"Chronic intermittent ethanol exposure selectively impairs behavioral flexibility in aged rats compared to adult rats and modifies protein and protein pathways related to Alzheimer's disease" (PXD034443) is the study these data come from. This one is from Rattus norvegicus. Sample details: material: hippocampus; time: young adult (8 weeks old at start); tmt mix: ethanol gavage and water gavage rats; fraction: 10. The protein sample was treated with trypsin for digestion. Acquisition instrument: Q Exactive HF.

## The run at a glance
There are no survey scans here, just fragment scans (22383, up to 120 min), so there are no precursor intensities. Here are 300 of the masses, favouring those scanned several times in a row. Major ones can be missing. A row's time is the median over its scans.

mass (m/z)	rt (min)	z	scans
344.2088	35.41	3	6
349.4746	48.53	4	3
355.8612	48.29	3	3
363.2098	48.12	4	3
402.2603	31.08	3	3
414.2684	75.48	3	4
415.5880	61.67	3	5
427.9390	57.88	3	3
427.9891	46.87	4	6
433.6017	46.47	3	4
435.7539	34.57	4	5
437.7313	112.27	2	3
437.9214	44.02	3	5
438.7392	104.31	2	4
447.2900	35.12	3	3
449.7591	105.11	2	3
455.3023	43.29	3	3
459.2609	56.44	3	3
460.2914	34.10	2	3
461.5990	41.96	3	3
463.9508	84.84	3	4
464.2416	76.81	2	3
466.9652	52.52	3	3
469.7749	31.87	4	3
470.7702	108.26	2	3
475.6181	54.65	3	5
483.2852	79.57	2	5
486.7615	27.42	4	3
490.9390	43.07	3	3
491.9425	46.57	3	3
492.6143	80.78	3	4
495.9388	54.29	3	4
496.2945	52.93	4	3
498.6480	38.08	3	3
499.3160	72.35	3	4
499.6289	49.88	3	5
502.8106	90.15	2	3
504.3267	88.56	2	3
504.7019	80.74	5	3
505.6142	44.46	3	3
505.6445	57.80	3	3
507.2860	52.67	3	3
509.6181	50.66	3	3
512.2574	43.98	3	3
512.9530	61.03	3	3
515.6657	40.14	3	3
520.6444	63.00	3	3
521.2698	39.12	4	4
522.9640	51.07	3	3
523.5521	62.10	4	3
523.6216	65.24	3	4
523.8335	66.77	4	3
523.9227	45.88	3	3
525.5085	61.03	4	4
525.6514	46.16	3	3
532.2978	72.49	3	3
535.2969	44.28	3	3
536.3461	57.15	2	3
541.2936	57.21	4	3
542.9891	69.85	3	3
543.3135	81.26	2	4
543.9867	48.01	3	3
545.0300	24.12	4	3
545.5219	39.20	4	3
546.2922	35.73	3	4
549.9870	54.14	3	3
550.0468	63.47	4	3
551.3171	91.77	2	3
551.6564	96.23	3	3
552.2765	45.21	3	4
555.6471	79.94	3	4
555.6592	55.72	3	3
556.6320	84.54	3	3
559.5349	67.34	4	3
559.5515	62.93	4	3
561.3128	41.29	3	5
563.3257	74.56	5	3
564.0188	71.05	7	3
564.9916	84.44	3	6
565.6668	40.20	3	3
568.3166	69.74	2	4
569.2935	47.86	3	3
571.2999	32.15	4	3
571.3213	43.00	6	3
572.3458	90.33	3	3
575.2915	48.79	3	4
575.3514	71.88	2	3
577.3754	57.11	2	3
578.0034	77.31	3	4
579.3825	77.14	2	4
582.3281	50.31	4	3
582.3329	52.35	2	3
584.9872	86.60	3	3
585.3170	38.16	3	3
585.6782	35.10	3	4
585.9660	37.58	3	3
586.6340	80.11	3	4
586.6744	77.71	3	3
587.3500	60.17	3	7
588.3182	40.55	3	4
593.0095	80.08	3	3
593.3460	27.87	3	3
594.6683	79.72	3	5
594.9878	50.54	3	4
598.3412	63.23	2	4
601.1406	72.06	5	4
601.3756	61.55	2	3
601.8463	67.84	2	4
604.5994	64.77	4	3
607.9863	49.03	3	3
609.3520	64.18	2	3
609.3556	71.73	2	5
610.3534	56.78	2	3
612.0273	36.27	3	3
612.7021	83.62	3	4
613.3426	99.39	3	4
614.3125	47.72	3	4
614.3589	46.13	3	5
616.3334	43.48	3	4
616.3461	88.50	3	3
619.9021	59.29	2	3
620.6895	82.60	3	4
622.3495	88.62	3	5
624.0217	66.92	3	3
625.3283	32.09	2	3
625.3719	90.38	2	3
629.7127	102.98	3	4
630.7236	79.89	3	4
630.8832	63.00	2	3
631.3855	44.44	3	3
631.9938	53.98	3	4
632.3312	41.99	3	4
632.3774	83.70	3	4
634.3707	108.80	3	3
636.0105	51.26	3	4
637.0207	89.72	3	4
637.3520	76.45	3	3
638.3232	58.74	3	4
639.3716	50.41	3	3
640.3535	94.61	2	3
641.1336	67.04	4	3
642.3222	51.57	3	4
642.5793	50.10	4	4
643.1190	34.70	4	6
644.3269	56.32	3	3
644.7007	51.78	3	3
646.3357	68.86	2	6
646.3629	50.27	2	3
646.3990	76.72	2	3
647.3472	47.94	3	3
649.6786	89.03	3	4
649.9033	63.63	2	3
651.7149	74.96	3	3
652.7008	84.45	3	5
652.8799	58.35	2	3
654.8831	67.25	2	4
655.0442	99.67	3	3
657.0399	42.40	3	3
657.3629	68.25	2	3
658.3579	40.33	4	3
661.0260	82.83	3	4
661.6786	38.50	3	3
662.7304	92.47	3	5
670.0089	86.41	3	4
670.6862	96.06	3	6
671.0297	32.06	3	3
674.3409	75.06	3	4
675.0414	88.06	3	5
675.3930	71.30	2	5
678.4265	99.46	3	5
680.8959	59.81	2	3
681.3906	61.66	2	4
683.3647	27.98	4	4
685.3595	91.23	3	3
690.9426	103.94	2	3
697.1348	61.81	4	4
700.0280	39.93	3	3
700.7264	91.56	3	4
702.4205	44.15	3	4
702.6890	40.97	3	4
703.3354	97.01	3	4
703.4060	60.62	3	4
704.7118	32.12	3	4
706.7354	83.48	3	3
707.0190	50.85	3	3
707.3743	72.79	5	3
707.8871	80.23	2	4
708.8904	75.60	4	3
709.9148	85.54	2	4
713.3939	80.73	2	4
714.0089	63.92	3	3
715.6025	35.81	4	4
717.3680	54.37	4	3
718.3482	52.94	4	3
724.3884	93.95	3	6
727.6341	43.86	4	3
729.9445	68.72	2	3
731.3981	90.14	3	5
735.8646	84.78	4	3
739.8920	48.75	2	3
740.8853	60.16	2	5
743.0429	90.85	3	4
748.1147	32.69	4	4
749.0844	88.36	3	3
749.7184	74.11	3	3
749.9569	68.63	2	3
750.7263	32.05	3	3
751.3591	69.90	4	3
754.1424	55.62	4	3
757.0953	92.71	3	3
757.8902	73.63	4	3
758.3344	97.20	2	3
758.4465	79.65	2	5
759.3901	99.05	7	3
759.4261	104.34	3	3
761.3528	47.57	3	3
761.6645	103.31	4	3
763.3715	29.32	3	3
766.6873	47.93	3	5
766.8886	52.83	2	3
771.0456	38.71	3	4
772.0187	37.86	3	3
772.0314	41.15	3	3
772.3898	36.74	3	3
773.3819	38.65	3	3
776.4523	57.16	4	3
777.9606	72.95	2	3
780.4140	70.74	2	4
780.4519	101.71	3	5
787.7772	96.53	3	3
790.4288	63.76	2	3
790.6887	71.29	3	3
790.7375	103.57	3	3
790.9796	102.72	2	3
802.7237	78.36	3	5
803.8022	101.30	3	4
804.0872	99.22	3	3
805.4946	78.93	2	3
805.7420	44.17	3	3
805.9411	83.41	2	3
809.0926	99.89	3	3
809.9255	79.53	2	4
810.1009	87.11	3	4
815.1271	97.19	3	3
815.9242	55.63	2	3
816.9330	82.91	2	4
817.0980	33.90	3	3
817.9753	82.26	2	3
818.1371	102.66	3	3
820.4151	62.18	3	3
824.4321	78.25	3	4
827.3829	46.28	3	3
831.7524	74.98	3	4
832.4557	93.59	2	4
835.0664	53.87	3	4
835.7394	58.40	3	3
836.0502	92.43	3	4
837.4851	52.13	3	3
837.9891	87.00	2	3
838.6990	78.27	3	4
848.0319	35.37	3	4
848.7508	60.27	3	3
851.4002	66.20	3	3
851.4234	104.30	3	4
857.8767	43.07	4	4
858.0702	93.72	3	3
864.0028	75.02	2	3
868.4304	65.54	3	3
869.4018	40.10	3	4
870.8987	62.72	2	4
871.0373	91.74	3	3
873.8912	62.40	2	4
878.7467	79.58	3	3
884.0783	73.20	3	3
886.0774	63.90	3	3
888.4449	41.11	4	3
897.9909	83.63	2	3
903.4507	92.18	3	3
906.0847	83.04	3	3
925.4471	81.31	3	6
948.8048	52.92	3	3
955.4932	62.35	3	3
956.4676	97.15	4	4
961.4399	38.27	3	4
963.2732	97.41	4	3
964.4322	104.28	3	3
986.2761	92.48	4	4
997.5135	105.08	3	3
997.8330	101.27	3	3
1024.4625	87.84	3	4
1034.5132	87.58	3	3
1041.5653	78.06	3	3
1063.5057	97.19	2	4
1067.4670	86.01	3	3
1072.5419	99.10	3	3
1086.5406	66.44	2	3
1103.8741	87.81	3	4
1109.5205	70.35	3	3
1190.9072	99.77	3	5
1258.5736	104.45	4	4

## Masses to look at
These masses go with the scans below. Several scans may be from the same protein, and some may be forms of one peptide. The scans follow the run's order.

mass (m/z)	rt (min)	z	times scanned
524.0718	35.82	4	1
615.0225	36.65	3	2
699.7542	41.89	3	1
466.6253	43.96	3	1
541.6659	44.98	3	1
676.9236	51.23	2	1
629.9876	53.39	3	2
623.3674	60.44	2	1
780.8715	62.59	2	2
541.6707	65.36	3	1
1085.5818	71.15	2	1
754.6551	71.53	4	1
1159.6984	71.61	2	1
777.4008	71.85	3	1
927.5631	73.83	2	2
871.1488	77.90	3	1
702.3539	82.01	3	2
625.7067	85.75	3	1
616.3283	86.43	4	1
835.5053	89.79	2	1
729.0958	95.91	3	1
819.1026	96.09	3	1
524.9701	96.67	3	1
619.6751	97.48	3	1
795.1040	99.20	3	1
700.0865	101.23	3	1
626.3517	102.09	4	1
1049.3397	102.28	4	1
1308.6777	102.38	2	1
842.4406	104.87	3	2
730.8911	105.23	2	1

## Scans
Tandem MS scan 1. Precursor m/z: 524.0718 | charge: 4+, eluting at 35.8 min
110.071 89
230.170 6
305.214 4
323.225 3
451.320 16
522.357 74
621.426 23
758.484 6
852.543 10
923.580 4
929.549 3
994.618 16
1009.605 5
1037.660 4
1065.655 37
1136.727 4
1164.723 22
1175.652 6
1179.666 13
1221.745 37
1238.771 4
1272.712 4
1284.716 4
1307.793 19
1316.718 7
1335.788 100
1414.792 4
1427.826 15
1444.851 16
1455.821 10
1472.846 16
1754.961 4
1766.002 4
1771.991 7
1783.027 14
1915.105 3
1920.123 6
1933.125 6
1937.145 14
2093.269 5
Interpreted peaks:
110.071 → immonium H
305.214 → intact tag
451.320 → y1
522.357 → y2
621.426 → y3
758.484 → y4
852.543 → b2
923.580 → b3
929.549 → y6
994.618 → b4
1037.660 → a5
1065.655 → b5
1136.727 → a6
1164.723 → b6
1221.745 → b7
1307.793 → a8
1335.788 → b8
1444.851 → a9
1455.821 → b9-NH3
1472.846 → b9
2093.269 → precursor
Assignment: [+304.2071]-K[+304.2071]DAAAVGNHVAK[+304.2071]
Confidence: 0.99
Alternatives: none found
Protein: NEDD8-activating enzyme E1 regulatory subunit (Nae1, Q9Z1A5)

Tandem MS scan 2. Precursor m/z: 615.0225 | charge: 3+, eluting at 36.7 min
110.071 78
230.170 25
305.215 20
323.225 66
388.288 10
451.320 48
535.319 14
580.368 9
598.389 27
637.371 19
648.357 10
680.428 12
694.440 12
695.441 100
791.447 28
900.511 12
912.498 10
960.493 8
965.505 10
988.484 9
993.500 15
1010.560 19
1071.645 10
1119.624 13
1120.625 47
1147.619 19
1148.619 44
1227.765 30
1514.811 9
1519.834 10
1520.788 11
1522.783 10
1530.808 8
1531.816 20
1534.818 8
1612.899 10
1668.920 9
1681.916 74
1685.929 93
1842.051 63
Interpreted peaks: none
Assignment: no confident match

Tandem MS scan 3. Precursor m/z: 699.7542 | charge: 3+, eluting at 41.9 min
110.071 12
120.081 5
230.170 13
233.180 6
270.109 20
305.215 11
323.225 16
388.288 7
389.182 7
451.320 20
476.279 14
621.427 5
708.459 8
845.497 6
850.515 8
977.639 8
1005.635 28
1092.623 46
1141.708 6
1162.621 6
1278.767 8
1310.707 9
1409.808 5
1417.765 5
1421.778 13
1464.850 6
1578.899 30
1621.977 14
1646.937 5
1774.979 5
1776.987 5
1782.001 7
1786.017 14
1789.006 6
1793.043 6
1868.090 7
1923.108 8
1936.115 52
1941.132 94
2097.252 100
Interpreted peaks:
305.215 → intact tag
451.320 → y1
476.279 → b2
621.427 → y3
708.459 → y4
977.639 → a4
1005.635 → b4
1092.623 → y8
1141.708 → b6-H2O
1621.977 → y10
1646.937 → b11
2097.252 → precursor
Assignment: [+304.2071]-GNPK[+304.2071]PGTESGLK[+304.2071]
Confidence: 0.90
Alternatives: none found
Protein: Leucine zipper protein 1 (Luzp1, Q9ESV1)

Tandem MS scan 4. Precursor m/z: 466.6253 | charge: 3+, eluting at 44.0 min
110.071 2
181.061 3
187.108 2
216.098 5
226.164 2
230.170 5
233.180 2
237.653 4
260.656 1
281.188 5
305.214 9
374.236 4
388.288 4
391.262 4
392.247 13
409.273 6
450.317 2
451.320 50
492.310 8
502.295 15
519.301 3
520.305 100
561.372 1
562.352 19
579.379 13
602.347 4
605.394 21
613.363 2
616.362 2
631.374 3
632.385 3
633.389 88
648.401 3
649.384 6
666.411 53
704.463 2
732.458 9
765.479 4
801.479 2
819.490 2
Interpreted peaks:
187.108 → int(VS)
216.098 → int(SQ)
226.164 → y1^2
305.214 → intact tag
374.236 → y4-H2O^2
392.247 → b1
451.320 → y1
492.310 → a2
502.295 → b2-H2O
520.305 → b2
561.372 → y2-H2O
562.352 → y2-NH3
579.379 → y2
605.394 → a3
616.362 → b3-NH3
633.389 → b3
648.401 → y3-H2O
649.384 → y3-NH3
666.411 → y3
704.463 → a4
732.458 → b4
765.479 → y4
801.479 → b5-H2O
819.490 → b5
Assignment: [+304.2071]-SQLVSQK[+304.2071]
Confidence: 0.99
Alternatives: none found
Protein: Unconventional myosin-Va (Myo5a, Q9QYF3)

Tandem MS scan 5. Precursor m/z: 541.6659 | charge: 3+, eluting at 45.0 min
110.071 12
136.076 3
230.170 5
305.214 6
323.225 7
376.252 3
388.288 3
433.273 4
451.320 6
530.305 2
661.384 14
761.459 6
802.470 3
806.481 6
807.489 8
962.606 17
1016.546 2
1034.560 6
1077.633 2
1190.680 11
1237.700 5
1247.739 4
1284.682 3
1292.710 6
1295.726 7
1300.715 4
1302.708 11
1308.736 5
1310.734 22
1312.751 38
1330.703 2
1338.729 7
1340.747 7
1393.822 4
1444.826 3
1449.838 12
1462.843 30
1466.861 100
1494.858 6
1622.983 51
Interpreted peaks:
305.214 → intact tag
376.252 → b1
433.273 → b2
451.320 → y1
661.384 → b4
761.459 → y4-NH3
962.606 → y6
1077.633 → y7
1247.739 → y9
1622.983 → precursor
Assignment: [+304.2071]-AGLDAIGNRK[+304.2071]
Confidence: 0.90
Alternatives: none found
Protein: SPARC-like protein 1 (Sparcl1, P24054)

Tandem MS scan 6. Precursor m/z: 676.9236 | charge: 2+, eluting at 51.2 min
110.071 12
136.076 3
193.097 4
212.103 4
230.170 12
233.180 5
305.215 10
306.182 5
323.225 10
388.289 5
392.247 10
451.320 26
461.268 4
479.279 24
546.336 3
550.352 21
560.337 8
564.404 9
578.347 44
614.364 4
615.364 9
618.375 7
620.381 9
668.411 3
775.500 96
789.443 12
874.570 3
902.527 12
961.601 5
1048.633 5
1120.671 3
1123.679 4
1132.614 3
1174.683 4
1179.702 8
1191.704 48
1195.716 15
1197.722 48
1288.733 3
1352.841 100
Interpreted peaks:
212.103 → int(PN)
305.215 → intact tag
392.247 → b1
451.320 → y1
461.268 → b2-H2O
479.279 → b2
550.352 → a3
560.337 → b3-H2O
564.404 → y2
578.347 → b3
668.411 → precursor-NH3^2
775.500 → y4
789.443 → b5
874.570 → y5
902.527 → b6
961.601 → y6
1352.841 → precursor
Assignment: [+304.2071]-SSVPNIK[+304.2071]
Confidence: 0.50
Alternatives: [+304.2071]-SSVPNLK[+304.2071] (0.50)
The I/L forms fit the peaks equally well.
Protein: Cytidine and dCMP deaminase domain-containing protein 1 (Cdadc1, A0ABK0LUG3)

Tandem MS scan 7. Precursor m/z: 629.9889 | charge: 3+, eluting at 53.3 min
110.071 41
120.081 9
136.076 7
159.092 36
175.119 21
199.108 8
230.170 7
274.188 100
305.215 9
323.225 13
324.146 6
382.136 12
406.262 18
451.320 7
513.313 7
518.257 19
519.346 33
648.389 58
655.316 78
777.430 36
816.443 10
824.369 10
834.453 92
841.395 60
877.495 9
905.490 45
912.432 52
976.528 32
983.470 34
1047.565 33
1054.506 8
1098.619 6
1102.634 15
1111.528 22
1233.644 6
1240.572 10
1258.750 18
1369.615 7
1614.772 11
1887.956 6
Interpreted peaks:
110.071 → immonium H
159.092 → immonium W
175.119 → y1
274.188 → y2
305.215 → intact tag
324.146 → int(WH)
382.136 → int(HED)
406.262 → b1
518.257 → y4
519.346 → b2
648.389 → b3
655.316 → y5
777.430 → b4
816.443 → b5-H2O
824.369 → y6-NH3
834.453 → b5
841.395 → y6
877.495 → a6
905.490 → b6
912.432 → y7
976.528 → b7
983.470 → y8
1047.565 → b8
1054.506 → y9
1111.528 → y10
1233.644 → b9
1240.572 → y11
1369.615 → y12
1614.772 → b12
1887.956 → precursor
Assignment: [+304.2071]-TLEEGAAAWHEDVR
Confidence: 0.99
Alternatives: none found
Protein: Thimet oligopeptidase (Thop1, P24155)

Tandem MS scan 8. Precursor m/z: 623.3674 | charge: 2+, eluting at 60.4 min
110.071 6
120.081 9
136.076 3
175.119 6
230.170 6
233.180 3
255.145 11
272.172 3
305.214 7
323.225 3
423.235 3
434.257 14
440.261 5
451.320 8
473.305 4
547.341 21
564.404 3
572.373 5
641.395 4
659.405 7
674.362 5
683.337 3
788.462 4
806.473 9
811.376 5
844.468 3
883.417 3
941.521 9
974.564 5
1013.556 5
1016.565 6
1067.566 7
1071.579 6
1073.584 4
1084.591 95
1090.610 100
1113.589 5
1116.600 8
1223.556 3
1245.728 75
Interpreted peaks:
120.081 → immonium F
175.119 → y1
255.145 → y2-NH3
272.172 → y2
305.214 → intact tag
423.235 → y4-NH3
440.261 → y4
473.305 → b2
572.373 → b3
641.395 → b4-H2O
659.405 → b4
674.362 → y6
788.462 → b5-H2O
806.473 → b5
844.468 → y8
974.564 → b7
1245.728 → precursor
Assignment: [+304.2071]-PAVSFPAPR
Confidence: 0.99
Alternatives: none found
Protein: Mal, T-cell differentiation protein 2 (Mal2, A0ABK0LCG0)

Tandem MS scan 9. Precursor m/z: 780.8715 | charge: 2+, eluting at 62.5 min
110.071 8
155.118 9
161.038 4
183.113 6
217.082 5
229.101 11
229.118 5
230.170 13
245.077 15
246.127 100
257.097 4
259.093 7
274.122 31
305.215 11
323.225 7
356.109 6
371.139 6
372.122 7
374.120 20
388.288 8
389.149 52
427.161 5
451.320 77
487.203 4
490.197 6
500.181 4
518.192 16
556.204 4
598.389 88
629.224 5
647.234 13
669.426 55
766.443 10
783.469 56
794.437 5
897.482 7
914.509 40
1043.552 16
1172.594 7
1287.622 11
Interpreted peaks:
217.082 → int(DE-CO)
229.118 → int(LD)
245.077 → int(DE)
246.127 → a2
259.093 → int(EE)
274.122 → b2
305.215 → intact tag
356.109 → int(DEE-H2O)
371.139 → b3-H2O
374.120 → int(DEE)
389.149 → b3
451.320 → y1
487.203 → int(LDEE)
490.197 → a4
500.181 → b4-H2O
518.192 → b4
598.389 → y2
629.224 → b5-H2O
647.234 → b5
669.426 → y3
766.443 → y4-NH3
783.469 → y4
897.482 → y5-NH3
914.509 → y5
1043.552 → y6
1172.594 → y7
1287.622 → y8
Assignment: C[+57.0215]LDEEMNAFK[+304.2071]
Confidence: 0.99
Alternatives: none found
Protein: Septin (Septin6, A0A8I6AA08)

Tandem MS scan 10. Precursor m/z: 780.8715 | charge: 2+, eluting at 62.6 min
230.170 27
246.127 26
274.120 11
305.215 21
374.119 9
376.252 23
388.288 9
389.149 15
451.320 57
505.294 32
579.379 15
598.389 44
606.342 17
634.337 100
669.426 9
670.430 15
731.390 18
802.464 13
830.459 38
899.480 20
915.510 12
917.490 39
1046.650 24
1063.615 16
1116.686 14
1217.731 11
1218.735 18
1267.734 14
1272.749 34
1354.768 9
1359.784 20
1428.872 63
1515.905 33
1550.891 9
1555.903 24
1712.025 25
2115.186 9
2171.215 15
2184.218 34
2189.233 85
Same precursor as scan 9 and at about the same time. The peaks in common include that scan's b2, b3, y1, y2 and y3.
Interpreted peaks:
246.127 → a2
274.120 → b2
305.215 → intact tag
389.149 → b3
451.320 → y1
598.389 → y2
669.426 → y3
Assignment: C[+57.0215]LDEEMNAFK[+304.2071]
Confidence: 0.99
Alternatives: none found
Protein: Septin (Septin6, A0A8I6AA08)

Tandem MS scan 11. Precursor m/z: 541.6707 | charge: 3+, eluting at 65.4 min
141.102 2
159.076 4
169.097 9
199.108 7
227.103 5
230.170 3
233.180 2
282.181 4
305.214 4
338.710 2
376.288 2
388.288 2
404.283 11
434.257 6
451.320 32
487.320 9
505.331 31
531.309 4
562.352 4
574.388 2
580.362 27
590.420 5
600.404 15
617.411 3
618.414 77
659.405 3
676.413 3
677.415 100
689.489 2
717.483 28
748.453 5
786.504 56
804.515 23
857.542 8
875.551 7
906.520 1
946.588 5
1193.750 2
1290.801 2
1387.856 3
Interpreted peaks:
141.102 → int(AP-CO)
159.076 → int(SA)
169.097 → int(AP)
199.108 → int(PE-CO)
227.103 → int(PE)
305.214 → intact tag
376.288 → a1
404.283 → b1
451.320 → y1
487.320 → b2-H2O
505.331 → b2
562.352 → y2-H2O
580.362 → y2
590.420 → a3
600.404 → b3-H2O
618.414 → b3
659.405 → y3-H2O
677.415 → y3
689.489 → a4
717.483 → b4
748.453 → y4
786.504 → b5-H2O
804.515 → b5
857.542 → b6-H2O
875.551 → b6
906.520 → y6
946.588 → b7
Assignment: [+304.2071]-VTLVSAAPEK[+304.2071]
Confidence: 0.99
Alternatives: none found
Protein: Acyl-coenzyme A thioesterase 13 (Acot13, A6KLF5)

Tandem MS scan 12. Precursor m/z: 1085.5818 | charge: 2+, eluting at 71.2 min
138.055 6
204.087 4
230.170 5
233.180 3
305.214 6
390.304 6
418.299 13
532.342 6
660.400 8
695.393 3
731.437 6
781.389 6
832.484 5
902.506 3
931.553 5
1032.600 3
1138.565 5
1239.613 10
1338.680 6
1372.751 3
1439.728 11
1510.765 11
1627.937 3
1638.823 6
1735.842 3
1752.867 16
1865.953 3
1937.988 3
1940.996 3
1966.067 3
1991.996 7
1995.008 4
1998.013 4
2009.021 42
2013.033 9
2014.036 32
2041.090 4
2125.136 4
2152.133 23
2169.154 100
Interpreted peaks:
305.214 → intact tag
390.304 → a1
418.299 → b1
532.342 → b2
660.400 → b3
695.393 → b10^2
731.437 → b4
781.389 → y7
832.484 → b5
902.506 → b14^2
931.553 → b6
1032.600 → b7
1138.565 → y10
1239.613 → y11
1338.680 → y12
1372.751 → b10-NH3
1439.728 → y13
1510.765 → y14
1638.823 → y15
1735.842 → y16-NH3
1752.867 → y16
Assignment: [+304.2071]-LNQATVTSNRPGLFYGQ
Confidence: 0.99
Alternatives: none found
Protein: Cytochrome c oxidase subunit 2 (Mt-co2, P00406)

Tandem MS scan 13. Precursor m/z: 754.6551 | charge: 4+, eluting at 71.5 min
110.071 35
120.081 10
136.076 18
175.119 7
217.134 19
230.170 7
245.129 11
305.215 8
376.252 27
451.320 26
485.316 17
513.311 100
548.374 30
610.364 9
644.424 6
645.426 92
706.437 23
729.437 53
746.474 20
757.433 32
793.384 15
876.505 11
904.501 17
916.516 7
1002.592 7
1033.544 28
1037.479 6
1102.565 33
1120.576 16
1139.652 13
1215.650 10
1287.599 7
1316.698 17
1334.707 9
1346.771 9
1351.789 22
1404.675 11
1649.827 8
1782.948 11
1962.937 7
Interpreted peaks:
110.071 → immonium H
120.081 → immonium F
217.134 → int(PF-CO)
245.129 → int(PF)
305.215 → intact tag
376.252 → b1
451.320 → y1
485.316 → a2
513.311 → b2
548.374 → y2
610.364 → b3
645.426 → y3
729.437 → a4
746.474 → y4
757.433 → b4
876.505 → a5
904.501 → b5
1002.592 → y6
1033.544 → b6
1102.565 → b7-H2O
1120.576 → b7
1139.652 → y7
1215.650 → b8-H2O
1316.698 → b9-H2O
1334.707 → b9
1649.827 → b11
1782.948 → y12
Assignment: [+304.2071]-AHPFFESITWENLHQQTPPK[+304.2071]
Confidence: 0.99
Alternatives: none found
Protein: 3-phosphoinositide-dependent protein kinase 1 (Pdpk1, O55173)

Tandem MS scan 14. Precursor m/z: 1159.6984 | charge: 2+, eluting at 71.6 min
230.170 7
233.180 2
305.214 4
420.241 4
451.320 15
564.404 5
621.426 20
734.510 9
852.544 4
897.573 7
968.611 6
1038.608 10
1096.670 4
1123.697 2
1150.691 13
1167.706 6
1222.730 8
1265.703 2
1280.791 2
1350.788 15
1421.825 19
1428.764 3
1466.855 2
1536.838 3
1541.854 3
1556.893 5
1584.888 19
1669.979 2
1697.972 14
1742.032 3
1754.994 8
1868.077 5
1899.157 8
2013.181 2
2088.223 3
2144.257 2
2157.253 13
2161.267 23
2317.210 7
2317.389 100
Interpreted peaks:
305.214 → intact tag
420.241 → b1
451.320 → y1
564.404 → y2
621.426 → y3
734.510 → y4
852.544 → b2
897.573 → y5
968.611 → y6
1038.608 → b4
1096.670 → y7
1150.691 → precursor-H2O^2
1167.706 → y8
1222.730 → b6
1280.791 → y9
1350.788 → b7
1421.825 → b8
1466.855 → y11
1556.893 → a9
1584.888 → b9
1669.979 → a10
1697.972 → b10
1754.994 → b11
1868.077 → b12
1899.157 → y12
Assignment: [+304.2071]-DK[+304.2071]GEIAQAYIGLK[+304.2071]
Confidence: 0.99
Alternatives: none found
Protein: Unconventional myosin-Va (Myo5a, Q9QYF3)

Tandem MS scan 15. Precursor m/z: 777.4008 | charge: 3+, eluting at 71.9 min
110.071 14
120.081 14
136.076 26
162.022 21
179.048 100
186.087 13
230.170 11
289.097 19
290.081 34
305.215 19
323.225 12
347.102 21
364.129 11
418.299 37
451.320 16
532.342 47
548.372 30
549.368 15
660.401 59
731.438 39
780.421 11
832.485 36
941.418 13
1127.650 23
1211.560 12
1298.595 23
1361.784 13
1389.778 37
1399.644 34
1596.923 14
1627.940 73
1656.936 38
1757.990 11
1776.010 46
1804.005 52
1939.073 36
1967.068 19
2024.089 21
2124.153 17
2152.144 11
Compared with scan 12, this peptide measures about 160.03 Da heavier. Shared peaks include that scan's b1, b2, b3, b4 and b5. Moved by the same mass: that scan's y7 to 941.418 (y8 here), y10 to 1298.595 (y11 here), y11 to 1399.644 (y12 here).
Interpreted peaks:
120.081 → immonium F
136.076 → immonium Y
179.048 → y1
186.087 → int(GQ)
289.097 → y2-H2O
290.081 → y2-NH3
305.215 → intact tag
347.102 → y3-NH3
364.129 → y3
418.299 → b1
532.342 → b2
660.401 → b3
731.438 → b4
832.485 → b5
941.418 → y8
1211.560 → y10
1298.595 → y11
1361.784 → a10
1389.778 → b10
1399.644 → y12
1656.936 → b13
1776.010 → a14
1804.005 → b14
1939.073 → a15
1967.068 → b15
2024.089 → b16
2124.153 → a17
2152.144 → b17
Assignment: [+304.2071]-LNQATVTSNRPGLFYGQC[+57.0215]
Confidence: 0.99
Alternatives: none found
Protein: Cytochrome c oxidase subunit 2 (Mt-co2, P00406)

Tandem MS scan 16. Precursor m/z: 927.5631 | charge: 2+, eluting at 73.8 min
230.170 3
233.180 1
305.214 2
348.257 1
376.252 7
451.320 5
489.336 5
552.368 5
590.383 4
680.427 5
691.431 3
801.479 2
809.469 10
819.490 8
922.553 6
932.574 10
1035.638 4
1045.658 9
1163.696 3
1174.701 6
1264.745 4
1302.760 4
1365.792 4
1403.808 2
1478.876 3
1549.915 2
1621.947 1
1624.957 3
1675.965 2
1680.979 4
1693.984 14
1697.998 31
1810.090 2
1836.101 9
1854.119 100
Interpreted peaks:
305.214 → intact tag
348.257 → a1
376.252 → b1
451.320 → y1
489.336 → b2
552.368 → y2
590.383 → b3
680.427 → y3
691.431 → b4
801.479 → b5-H2O
809.469 → y4
819.490 → b5
922.553 → y5
932.574 → b6
1035.638 → y6
1045.658 → b7
1163.696 → y7
1174.701 → b8
1264.745 → y8
1302.760 → b9
1365.792 → y9
1403.808 → b10
1478.876 → y10
1854.119 → precursor
Assignment: [+304.2071]-ALTTQLIEQTK[+304.2071]
Confidence: 0.99
Alternatives: none found
Protein: Thimet oligopeptidase (Thop1, P24155)

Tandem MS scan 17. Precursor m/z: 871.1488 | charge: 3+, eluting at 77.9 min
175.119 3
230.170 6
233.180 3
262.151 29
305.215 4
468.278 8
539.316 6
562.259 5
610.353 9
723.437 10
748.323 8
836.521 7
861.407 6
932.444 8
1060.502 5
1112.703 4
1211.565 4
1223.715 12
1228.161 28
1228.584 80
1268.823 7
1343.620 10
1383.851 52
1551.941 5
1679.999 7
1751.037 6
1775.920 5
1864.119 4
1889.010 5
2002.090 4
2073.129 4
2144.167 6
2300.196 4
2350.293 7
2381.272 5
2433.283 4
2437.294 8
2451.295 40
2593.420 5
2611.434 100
Interpreted peaks:
175.119 → y1
262.151 → y2
305.215 → intact tag
468.278 → b1
539.316 → b2
562.259 → y5
610.353 → b3
723.437 → b4
748.323 → y7
836.521 → b5
861.407 → y8
932.444 → y9
1060.502 → y10
1211.565 → y12-NH3
1228.584 → y12
1268.823 → b6
1343.620 → y13
1383.851 → b7
1551.941 → b9
1679.999 → b10
1751.037 → b11
1775.920 → y14
1864.119 → b12
1889.010 → y15
2002.090 → y16
2073.129 → y17
2144.167 → y18
2350.293 → b17
2611.434 → precursor
Assignment: [+304.2071]-YAALLK[+304.2071]DPAQALGEQGDSR
Confidence: 0.99
Alternatives: none found
Protein: WD repeat and FYVE domain-containing protein 3 (Wdfy3, A0A8I6A7K7)

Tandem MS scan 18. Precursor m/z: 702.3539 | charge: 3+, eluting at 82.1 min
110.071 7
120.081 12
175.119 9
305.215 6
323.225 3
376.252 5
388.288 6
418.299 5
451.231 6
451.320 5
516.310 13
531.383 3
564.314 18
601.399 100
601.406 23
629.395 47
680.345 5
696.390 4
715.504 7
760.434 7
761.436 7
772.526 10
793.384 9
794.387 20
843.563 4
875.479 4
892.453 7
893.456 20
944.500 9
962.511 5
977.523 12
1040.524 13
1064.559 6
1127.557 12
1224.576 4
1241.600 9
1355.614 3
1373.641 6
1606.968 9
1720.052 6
Interpreted peaks: none
Assignment: not identified

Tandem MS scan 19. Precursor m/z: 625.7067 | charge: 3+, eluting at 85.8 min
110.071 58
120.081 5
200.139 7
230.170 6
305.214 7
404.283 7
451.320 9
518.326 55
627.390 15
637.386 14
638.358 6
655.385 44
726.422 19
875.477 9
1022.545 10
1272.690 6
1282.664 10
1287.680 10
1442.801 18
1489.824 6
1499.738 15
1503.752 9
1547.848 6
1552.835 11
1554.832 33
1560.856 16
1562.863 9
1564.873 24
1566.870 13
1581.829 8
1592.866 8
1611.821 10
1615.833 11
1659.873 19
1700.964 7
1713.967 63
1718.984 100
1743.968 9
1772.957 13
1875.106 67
Interpreted peaks: none
Assignment: unidentified

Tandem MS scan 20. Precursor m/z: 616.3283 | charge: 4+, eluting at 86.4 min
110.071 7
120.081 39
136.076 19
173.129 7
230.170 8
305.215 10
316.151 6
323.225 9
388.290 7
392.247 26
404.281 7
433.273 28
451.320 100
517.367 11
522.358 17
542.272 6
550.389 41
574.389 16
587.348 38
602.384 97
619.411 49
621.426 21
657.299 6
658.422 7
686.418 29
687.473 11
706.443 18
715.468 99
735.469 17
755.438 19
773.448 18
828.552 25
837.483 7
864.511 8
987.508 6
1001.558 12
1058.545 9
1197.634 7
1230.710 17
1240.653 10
Interpreted peaks:
136.076 → immonium Y
305.215 → intact tag
316.151 → int(SID)
433.273 → b2
451.320 → y1
522.358 → y2
587.348 → b4
602.384 → y3-NH3
619.411 → y3
658.422 → a5
686.418 → b5
706.443 → y4
755.438 → b6-H2O
773.448 → b6
837.483 → y5
1001.558 → b8
Assignment: [+304.2071]-GAPGVSIDMN[+0.9840]ITYMSPAK[+304.2071] at M+1
Confidence: 0.85
Alternatives: none of these (0.15)
Protein: Acyl-coenzyme A thioesterase 13 (Acot13, A6KLF5)

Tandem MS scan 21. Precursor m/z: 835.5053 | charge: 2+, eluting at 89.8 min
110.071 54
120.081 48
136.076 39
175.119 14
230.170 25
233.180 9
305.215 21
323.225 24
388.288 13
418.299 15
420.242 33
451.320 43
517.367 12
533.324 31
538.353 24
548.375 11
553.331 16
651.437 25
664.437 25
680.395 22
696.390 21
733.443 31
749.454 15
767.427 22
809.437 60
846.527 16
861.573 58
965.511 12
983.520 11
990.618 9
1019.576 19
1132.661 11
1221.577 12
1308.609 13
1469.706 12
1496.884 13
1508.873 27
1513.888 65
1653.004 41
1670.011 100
Interpreted peaks:
120.081 → immonium F
305.215 → intact tag
420.242 → b1
451.320 → y1
533.324 → b2
538.353 → y2
651.437 → y3
680.395 → b3
809.437 → b4
861.573 → y5
990.618 → y6
1019.576 → b6
1132.661 → b7
1670.011 → precursor
Assignment: [+304.2071]-DLFEPILSK[+304.2071]
Confidence: 0.99
Alternatives: none found
Protein: Inositol hexakisphosphate kinase 1 (Ip6k1, Q9ESM0)

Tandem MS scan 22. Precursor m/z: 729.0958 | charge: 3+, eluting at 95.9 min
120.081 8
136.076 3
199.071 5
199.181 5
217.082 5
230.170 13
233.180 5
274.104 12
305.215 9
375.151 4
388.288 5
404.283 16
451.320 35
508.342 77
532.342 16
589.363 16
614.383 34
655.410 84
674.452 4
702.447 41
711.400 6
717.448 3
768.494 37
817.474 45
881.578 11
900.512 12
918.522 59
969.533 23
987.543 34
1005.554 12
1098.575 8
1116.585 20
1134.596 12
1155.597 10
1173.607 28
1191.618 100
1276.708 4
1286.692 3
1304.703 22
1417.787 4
Interpreted peaks:
120.081 → immonium F
199.071 → int(DT-H2O)
217.082 → int(DT)
274.104 → int(SEG)
305.215 → intact tag
375.151 → int(TSEG)
404.283 → b1
451.320 → y1
508.342 → y2
532.342 → b2
589.363 → b3
655.410 → y3
674.452 → a4
702.447 → b4
768.494 → y4
817.474 → b5
881.578 → y5
900.512 → b6-H2O
918.522 → b6
987.543 → b7-H2O
1005.554 → b7
1116.585 → b8-H2O
1134.596 → b8
1173.607 → b9-H2O
1191.618 → b9
1276.708 → a10
1286.692 → b10-H2O
1304.703 → b10
1417.787 → b11
Assignment: [+304.2071]-VQGLDTSEGLLLFGK[+304.2071]
Confidence: 0.99
Alternatives: none found
Protein: WD repeat and FYVE domain-containing protein 3 (Wdfy3, A0A8I6A7K7)

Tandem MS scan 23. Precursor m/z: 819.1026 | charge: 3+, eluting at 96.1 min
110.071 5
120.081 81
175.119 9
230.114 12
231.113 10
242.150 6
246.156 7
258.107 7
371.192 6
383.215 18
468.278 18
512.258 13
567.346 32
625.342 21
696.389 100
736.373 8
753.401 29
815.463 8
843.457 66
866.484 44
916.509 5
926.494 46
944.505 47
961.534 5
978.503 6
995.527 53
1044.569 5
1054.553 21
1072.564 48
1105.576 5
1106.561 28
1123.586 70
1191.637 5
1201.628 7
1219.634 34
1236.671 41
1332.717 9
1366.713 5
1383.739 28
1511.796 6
Interpreted peaks:
110.071 → immonium H
120.081 → immonium F
175.119 → y1
230.114 → int(TQ)
242.150 → int(LQ)
246.156 → y2
258.107 → int(QE)
371.192 → int(LQE)
383.215 → y3
468.278 → b1
512.258 → y4
567.346 → b2
625.342 → y5
696.389 → b3
736.373 → y6-NH3
753.401 → y6
815.463 → a4
843.457 → b4
866.484 → y7
916.509 → a5
926.494 → b5-H2O
944.505 → b5
978.503 → y8-NH3
995.527 → y8
1044.569 → a6
1054.553 → b6-H2O
1072.564 → b6
1105.576 → b15^2
1106.561 → y9-NH3
1123.586 → y9
1191.637 → a7
1201.628 → b7-H2O
1219.634 → b7
1236.671 → y10
1332.717 → b8
1366.713 → y11-NH3
1383.739 → y11
1511.796 → y12
Assignment: [+304.2071]-YVEFTQFLQELQLEHAR
Confidence: 0.99
Alternatives: none found
Protein: Electrogenic aspartate/glutamate antiporter SLC25A12, mitochondrial (Slc25a12, F1LX07)

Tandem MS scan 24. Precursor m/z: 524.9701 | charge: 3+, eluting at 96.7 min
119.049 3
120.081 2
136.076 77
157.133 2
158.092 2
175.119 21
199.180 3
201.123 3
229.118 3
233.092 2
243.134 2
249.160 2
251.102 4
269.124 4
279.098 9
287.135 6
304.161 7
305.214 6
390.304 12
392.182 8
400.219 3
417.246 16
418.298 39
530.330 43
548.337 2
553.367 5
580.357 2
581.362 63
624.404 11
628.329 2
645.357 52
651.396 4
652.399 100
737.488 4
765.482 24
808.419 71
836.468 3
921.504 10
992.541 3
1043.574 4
Interpreted peaks:
136.076 → immonium Y
158.092 → y1-NH3
175.119 → y1
201.123 → int(DL-CO)
229.118 → int(DL)
243.134 → int(IE)
251.102 → int(YD-CO)
279.098 → int(YD)
287.135 → y2-NH3
304.161 → y2
305.214 → intact tag
390.304 → a1
392.182 → int(IYD)
400.219 → y3-NH3
417.246 → y3
418.298 → b1
530.330 → y4
553.367 → a2
581.362 → b2
624.404 → a3
628.329 → y5-NH3
645.357 → y5
652.399 → b3
737.488 → a4
765.482 → b4
808.419 → y6
921.504 → y7
992.541 → y8
1043.574 → b6
Assignment: [+304.2071]-IYAIYDLIER
Confidence: 0.99
Alternatives: none found
Protein: Arf-GAP with GTPase, ANK repeat and PH domain-containing protein 3 (Agap3, A0A0G2K2D4)

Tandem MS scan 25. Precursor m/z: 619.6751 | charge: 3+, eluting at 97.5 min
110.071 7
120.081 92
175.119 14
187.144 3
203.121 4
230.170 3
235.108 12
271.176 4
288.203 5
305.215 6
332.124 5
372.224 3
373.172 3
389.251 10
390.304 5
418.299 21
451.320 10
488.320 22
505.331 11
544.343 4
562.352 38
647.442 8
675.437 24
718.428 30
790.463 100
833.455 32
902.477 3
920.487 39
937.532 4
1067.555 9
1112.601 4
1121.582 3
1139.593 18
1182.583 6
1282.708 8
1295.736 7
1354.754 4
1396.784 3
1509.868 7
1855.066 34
Interpreted peaks:
120.081 → immonium F
175.119 → y1
235.108 → int(FS)
271.176 → y2-NH3
288.203 → y2
305.215 → intact tag
372.224 → y3-NH3
373.172 → int(SGLD)
389.251 → y3
390.304 → a1
418.299 → b1
488.320 → y4
505.331 → b2
544.343 → b3-H2O
562.352 → b3
647.442 → a4
675.437 → b4
718.428 → y6
790.463 → b5
833.455 → y7
902.477 → y8-H2O
920.487 → y8
937.532 → b6
1067.555 → y9
1121.582 → b8-H2O
1139.593 → b8
1182.583 → y10
Assignment: [+304.2071]-ISGLDFSDVMVTIR
Confidence: 0.99
Alternatives: none found
Protein: Electrogenic aspartate/glutamate antiporter SLC25A12, mitochondrial (Slc25a12, F1LX07)

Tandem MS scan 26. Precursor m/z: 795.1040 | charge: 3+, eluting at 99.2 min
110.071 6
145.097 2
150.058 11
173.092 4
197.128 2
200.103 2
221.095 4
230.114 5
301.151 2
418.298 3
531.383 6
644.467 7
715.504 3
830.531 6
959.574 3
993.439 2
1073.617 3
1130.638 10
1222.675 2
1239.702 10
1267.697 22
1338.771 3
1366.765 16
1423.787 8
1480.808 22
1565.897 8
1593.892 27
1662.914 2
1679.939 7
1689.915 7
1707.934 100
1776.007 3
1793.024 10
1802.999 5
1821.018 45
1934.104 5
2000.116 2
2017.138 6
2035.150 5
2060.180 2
Interpreted peaks:
110.071 → immonium H
145.097 → int(TA-CO)
150.058 → y1
173.092 → int(TA)
200.103 → int(AGA)
221.095 → y2
230.114 → int(TAG)
301.151 → int(TAGA)
418.298 → b1
531.383 → b2
644.467 → b3
715.504 → b4
830.531 → b5
959.574 → b6
1073.617 → b7
1130.638 → b8
1239.702 → a9
1267.697 → b9
1338.771 → a10
1366.765 → b10
1423.787 → b11
1480.808 → b12
1565.897 → a13
1593.892 → b13
1679.939 → a14
1689.915 → b14-H2O
1707.934 → b14
1793.024 → a15
1802.999 → b15-H2O
1821.018 → b15
1934.104 → b16
2017.138 → b17-H2O
2035.150 → b17
Assignment: [+304.2071]-LLLADENGHVGGINLLTAGAM
Confidence: 0.99
Alternatives: none found
Protein: Electrogenic aspartate/glutamate antiporter SLC25A12, mitochondrial (Slc25a12, F1LX07)

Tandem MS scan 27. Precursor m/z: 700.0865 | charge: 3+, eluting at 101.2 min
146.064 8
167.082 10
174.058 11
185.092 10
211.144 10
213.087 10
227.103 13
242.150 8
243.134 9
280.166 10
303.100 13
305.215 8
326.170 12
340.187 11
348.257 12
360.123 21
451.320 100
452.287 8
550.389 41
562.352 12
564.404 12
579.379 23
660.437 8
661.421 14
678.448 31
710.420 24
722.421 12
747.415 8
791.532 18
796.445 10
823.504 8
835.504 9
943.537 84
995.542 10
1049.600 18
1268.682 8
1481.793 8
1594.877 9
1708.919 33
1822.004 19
Interpreted peaks:
213.087 → b2-H2O
305.215 → intact tag
326.170 → b3-H2O
340.187 → int(LEP)
451.320 → y1
452.287 → int(PLIQ)
550.389 → y2
660.437 → y3-H2O
661.421 → y3-NH3
678.448 → y3
791.532 → y4
796.445 → b7
995.542 → b9
Assignment: ETLEPLIQAAQLLQVK[+304.2071]
Confidence: 0.90
Alternatives: none found
Protein: Unconventional myosin-Va (Myo5a, Q9QYF3)

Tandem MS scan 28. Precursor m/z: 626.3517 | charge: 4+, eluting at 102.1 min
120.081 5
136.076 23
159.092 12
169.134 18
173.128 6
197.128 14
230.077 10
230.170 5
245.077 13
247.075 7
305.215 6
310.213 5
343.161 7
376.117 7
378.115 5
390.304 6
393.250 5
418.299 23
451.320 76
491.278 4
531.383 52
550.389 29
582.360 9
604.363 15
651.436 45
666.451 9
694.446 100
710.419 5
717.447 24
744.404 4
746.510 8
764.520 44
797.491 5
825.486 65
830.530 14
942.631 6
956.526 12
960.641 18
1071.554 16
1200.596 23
Interpreted peaks:
136.076 → immonium Y
169.134 → int(PV-CO)
197.128 → int(PV)
230.077 → int(NN[+0.9840])
245.077 → int(DE)
247.075 → int(MD)
305.215 → intact tag
310.213 → int(PVL)
343.161 → int(INN[+0.9840])
376.117 → int(MDE)
378.115 → int(MMD)
390.304 → a1
418.299 → b1
451.320 → y1
531.383 → b2
550.389 → y2
651.436 → y3
666.451 → a3
694.446 → b3
746.510 → y4-H2O
764.520 → y4
797.491 → a4
825.486 → b4
942.631 → y6-H2O
956.526 → b5
960.641 → y6
1071.554 → b6
1200.596 → b7
Assignment: [+304.2071]-ILYMMDEINN[+0.9840]PVLTVK[+304.2071]
Confidence: 0.60
Alternatives: [+304.2071]-ILYMMDEIN[+0.9840]NPVLTVK[+304.2071] (0.40)
The site of the modification is ambiguous.
Protein: Cytochrome c oxidase subunit 2 (Mt-co2, P00406)

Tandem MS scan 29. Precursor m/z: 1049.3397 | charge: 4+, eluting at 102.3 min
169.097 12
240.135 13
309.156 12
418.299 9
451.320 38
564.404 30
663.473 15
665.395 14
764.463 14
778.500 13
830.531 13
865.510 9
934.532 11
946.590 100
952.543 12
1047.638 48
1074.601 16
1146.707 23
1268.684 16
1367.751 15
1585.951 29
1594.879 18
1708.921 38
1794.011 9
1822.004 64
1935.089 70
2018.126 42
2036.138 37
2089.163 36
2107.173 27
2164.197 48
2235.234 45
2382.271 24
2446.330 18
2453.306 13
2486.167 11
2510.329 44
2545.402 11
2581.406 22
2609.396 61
Interpreted peaks:
169.097 → int(PA)
240.135 → int(PAA)
418.299 → b1
451.320 → y1
564.404 → y2
663.473 → y3
665.395 → y10-NH3^2
778.500 → y4
830.531 → b5
946.590 → y6
1047.638 → y7
1074.601 → b7
1146.707 → y8
1268.684 → b9
1367.751 → b10
1585.951 → y13
1594.879 → b13
1708.921 → b14
1794.011 → a15
1822.004 → b15
1935.089 → b16
2018.126 → b17-H2O
2036.138 → b17
2089.163 → b18-H2O
2107.173 → b18
2164.197 → b19
2235.234 → b20
2382.271 → b21
2446.330 → b23-CH4SO
2453.306 → b22
2510.329 → b23
2545.402 → b24-CH4SO
2581.406 → a24
2609.396 → b24
Assignment: [+304.2071]-LLLADEN[+0.9840]GHVGGINLLTAGAM[+15.9949]AGVPAASLVTPADVIK[+304.2071]
Confidence: 0.98
Alternatives: none found
Protein: Electrogenic aspartate/glutamate antiporter SLC25A12, mitochondrial (Slc25a12, F1LX07)

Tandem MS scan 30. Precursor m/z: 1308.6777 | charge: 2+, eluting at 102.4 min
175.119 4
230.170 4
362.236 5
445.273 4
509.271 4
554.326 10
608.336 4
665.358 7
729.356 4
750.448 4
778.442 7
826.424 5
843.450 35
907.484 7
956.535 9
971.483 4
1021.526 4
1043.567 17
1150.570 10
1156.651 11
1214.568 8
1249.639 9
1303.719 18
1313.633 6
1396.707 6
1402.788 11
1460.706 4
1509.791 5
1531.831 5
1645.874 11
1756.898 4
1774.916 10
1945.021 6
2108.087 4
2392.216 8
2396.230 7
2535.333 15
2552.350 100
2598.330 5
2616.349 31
Interpreted peaks:
175.119 → y1
362.236 → b1
445.273 → b2-CH4SO
509.271 → b2
608.336 → b3-CH4SO
665.358 → b4-CH4SO
729.356 → b4
778.442 → b5-CH4SO
826.424 → y7-NH3
843.450 → y7
907.484 → b6-CH4SO
956.535 → y8
971.483 → b6
1021.526 → b7-CH4SO
1043.567 → y9
1150.570 → b8-CH4SO
1156.651 → y10
1214.568 → b8
1249.639 → b9-CH4SO
1303.719 → y11
1313.633 → b9
1396.707 → b10-CH4SO
1402.788 → y12
1460.706 → b10
1509.791 → b11-CH4SO
1531.831 → y13
1645.874 → y14
1774.916 → y15
1945.021 → y17
2108.087 → y18
2616.349 → precursor
Assignment: [+304.2071]-GM[+15.9949]YGIENEVFLSLPC[+57.0215]ILNAR
Confidence: 0.99
Alternatives: none found
Protein: L-lactate dehydrogenase B chain (Ldhb, P42123)

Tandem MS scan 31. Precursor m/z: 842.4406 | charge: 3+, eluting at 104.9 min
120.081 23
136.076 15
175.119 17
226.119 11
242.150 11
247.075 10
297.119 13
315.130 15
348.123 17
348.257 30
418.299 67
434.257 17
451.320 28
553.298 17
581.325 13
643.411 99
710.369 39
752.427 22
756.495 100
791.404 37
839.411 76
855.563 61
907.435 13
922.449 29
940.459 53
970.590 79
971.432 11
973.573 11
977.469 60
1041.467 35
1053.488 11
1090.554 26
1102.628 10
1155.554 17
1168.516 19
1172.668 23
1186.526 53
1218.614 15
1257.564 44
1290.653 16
Interpreted peaks:
136.076 → immonium Y
175.119 → y1
418.299 → b1
553.298 → int(PQLVD)
643.411 → b3
756.495 → b4
791.404 → y7-CH4SO
855.563 → b5
970.590 → b6
977.469 → y9-CH4SO
1041.467 → y9
1090.554 → y10-CH4SO
1172.668 → b8
1218.614 → y11-CH4SO
Assignment: [+304.2071]-LPQLVDMAAQIADGM[+15.9949]AYIER
Confidence: 0.80
Alternatives: [+304.2071]-LPQLVDM[+15.9949]AAQIADGMAYIER (0.10)
The site of the modification is ambiguous.
Protein: Tyrosine-protein kinase Yes (Yes1, F1LM93)

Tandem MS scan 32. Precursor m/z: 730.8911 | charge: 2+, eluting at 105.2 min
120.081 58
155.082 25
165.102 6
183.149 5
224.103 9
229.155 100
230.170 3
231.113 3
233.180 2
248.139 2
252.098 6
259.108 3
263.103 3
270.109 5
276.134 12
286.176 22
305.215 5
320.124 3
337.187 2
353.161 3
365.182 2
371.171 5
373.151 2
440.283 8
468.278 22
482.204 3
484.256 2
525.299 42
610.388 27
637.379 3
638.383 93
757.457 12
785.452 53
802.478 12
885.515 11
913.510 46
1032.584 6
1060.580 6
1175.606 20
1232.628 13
Interpreted peaks:
120.081 → immonium F
155.082 → int(GP)
229.155 → y2
248.139 → int(FQ-CO)
263.103 → int(FD)
270.109 → int(DGP)
276.134 → int(FQ)
286.176 → y3
305.215 → intact tag
320.124 → int(FDG)
440.283 → a1
468.278 → b1
525.299 → b2
610.388 → a3
638.383 → b3
757.457 → a4
785.452 → b4
885.515 → a5
913.510 → b5
1032.584 → a6
1060.580 → b6
1175.606 → b7
1232.628 → b8
Assignment: [+304.2071]-YGIFQFDGPL
Confidence: 0.99
Alternatives: none found
Protein: Damage-control phosphatase ARMT1 (Armt1, Q6AYT5)

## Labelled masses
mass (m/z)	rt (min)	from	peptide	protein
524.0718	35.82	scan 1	[+304.2071]-K[+304.2071]DAAAVGNHVAK[+304.2071]	Nae1
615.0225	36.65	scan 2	not assigned	-
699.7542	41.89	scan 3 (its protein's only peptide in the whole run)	[+304.2071]-GNPK[+304.2071]PGTESGLK[+304.2071]	Luzp1 (rests on one peptide)
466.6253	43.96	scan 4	[+304.2071]-SQLVSQK[+304.2071]	Myo5a
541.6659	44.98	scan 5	[+304.2071]-AGLDAIGNRK[+304.2071]	Sparcl1
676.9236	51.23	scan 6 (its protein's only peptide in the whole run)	[+304.2071]-SSVPNIK[+304.2071] (I or L uncertain)	Cdadc1 (rests on one peptide)
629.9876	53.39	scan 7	[+304.2071]-TLEEGAAAWHEDVR	Thop1
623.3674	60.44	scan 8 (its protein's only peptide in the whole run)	[+304.2071]-PAVSFPAPR	Mal2 (rests on one peptide)
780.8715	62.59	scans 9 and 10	C[+57.0215]LDEEMNAFK[+304.2071]	Septin6
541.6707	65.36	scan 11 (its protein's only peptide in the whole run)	[+304.2071]-VTLVSAAPEK[+304.2071]	Acot13 (rests on one peptide)
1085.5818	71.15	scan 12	[+304.2071]-LNQATVTSNRPGLFYGQ	Mt-co2
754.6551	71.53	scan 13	[+304.2071]-AHPFFESITWENLHQQTPPK[+304.2071]	Pdpk1
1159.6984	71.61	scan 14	[+304.2071]-DK[+304.2071]GEIAQAYIGLK[+304.2071]	Myo5a
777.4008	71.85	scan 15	[+304.2071]-LNQATVTSNRPGLFYGQC[+57.0215]	Mt-co2
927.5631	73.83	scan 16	[+304.2071]-ALTTQLIEQTK[+304.2071]	Thop1
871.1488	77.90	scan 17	[+304.2071]-YAALLK[+304.2071]DPAQALGEQGDSR	Wdfy3
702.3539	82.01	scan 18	not assigned	-
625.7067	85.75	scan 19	not assigned	-
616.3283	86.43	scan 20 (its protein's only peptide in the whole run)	[+304.2071]-GAPGVSIDMN[+0.9840]ITYMSPAK[+304.2071] at M+1	Acot13 (rests on one peptide)
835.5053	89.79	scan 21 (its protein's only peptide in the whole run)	[+304.2071]-DLFEPILSK[+304.2071]	Ip6k1 (rests on one peptide)
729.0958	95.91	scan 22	[+304.2071]-VQGLDTSEGLLLFGK[+304.2071]	Wdfy3
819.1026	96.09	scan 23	[+304.2071]-YVEFTQFLQELQLEHAR	Slc25a12
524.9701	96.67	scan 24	[+304.2071]-IYAIYDLIER	Agap3
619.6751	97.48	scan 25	[+304.2071]-ISGLDFSDVMVTIR	Slc25a12
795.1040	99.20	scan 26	[+304.2071]-LLLADENGHVGGINLLTAGAM	Slc25a12
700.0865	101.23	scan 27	ETLEPLIQAAQLLQVK[+304.2071]	Myo5a
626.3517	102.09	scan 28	[+304.2071]-ILYMMDEINN[+0.9840]PVLTVK[+304.2071] (site uncertain)	Mt-co2
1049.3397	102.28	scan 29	[+304.2071]-LLLADEN[+0.9840]GHVGGINLLTAGAM[+15.9949]AGVPAASLVTPADVIK[+304.2071]	Slc25a12
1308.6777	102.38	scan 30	[+304.2071]-GM[+15.9949]YGIENEVFLSLPC[+57.0215]ILNAR	Ldhb
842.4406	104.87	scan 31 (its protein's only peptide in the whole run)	[+304.2071]-LPQLVDMAAQIADGM[+15.9949]AYIER (site uncertain)	Yes1 (rests on one peptide)
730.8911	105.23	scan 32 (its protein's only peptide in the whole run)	[+304.2071]-YGIFQFDGPL	Armt1 (rests on one peptide)

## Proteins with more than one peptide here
- Scans 4, 14 and 27: 3 peptides of Unconventional myosin-Va (Myo5a, Q9QYF3). These scans cover residues 1271-1277, 1304-1316 and 1715-1730 of its 1828 residues.
- Scans 7 and 16: 2 peptides of Thimet oligopeptidase (Thop1, P24155). These scans cover residues 35-45 and 382-395 of its 687 residues.
- Scans 11 and 20: 2 peptides of Acyl-coenzyme A thioesterase 13 (Acot13, A6KLF5). These scans cover residues 28-37 and 78-95 of its 140 residues.
- Scans 12, 15 and 28: 3 peptides of Cytochrome c oxidase subunit 2 (Mt-co2, P00406). These scans cover residues 83-98 and 179-196 of its 227 residues.
- Scans 17 and 22: 2 peptides of WD repeat and FYVE domain-containing protein 3 (Wdfy3, A0A8I6A7K7). These scans cover residues 516-534 and 2546-2560 of its 3525 residues.
- Scans 23, 25, 26 and 29: 4 peptides of Electrogenic aspartate/glutamate antiporter SLC25A12, mitochondrial (Slc25a12, F1LX07). These scans cover residues 147-163, 177-190 and 506-542 of its 676 residues.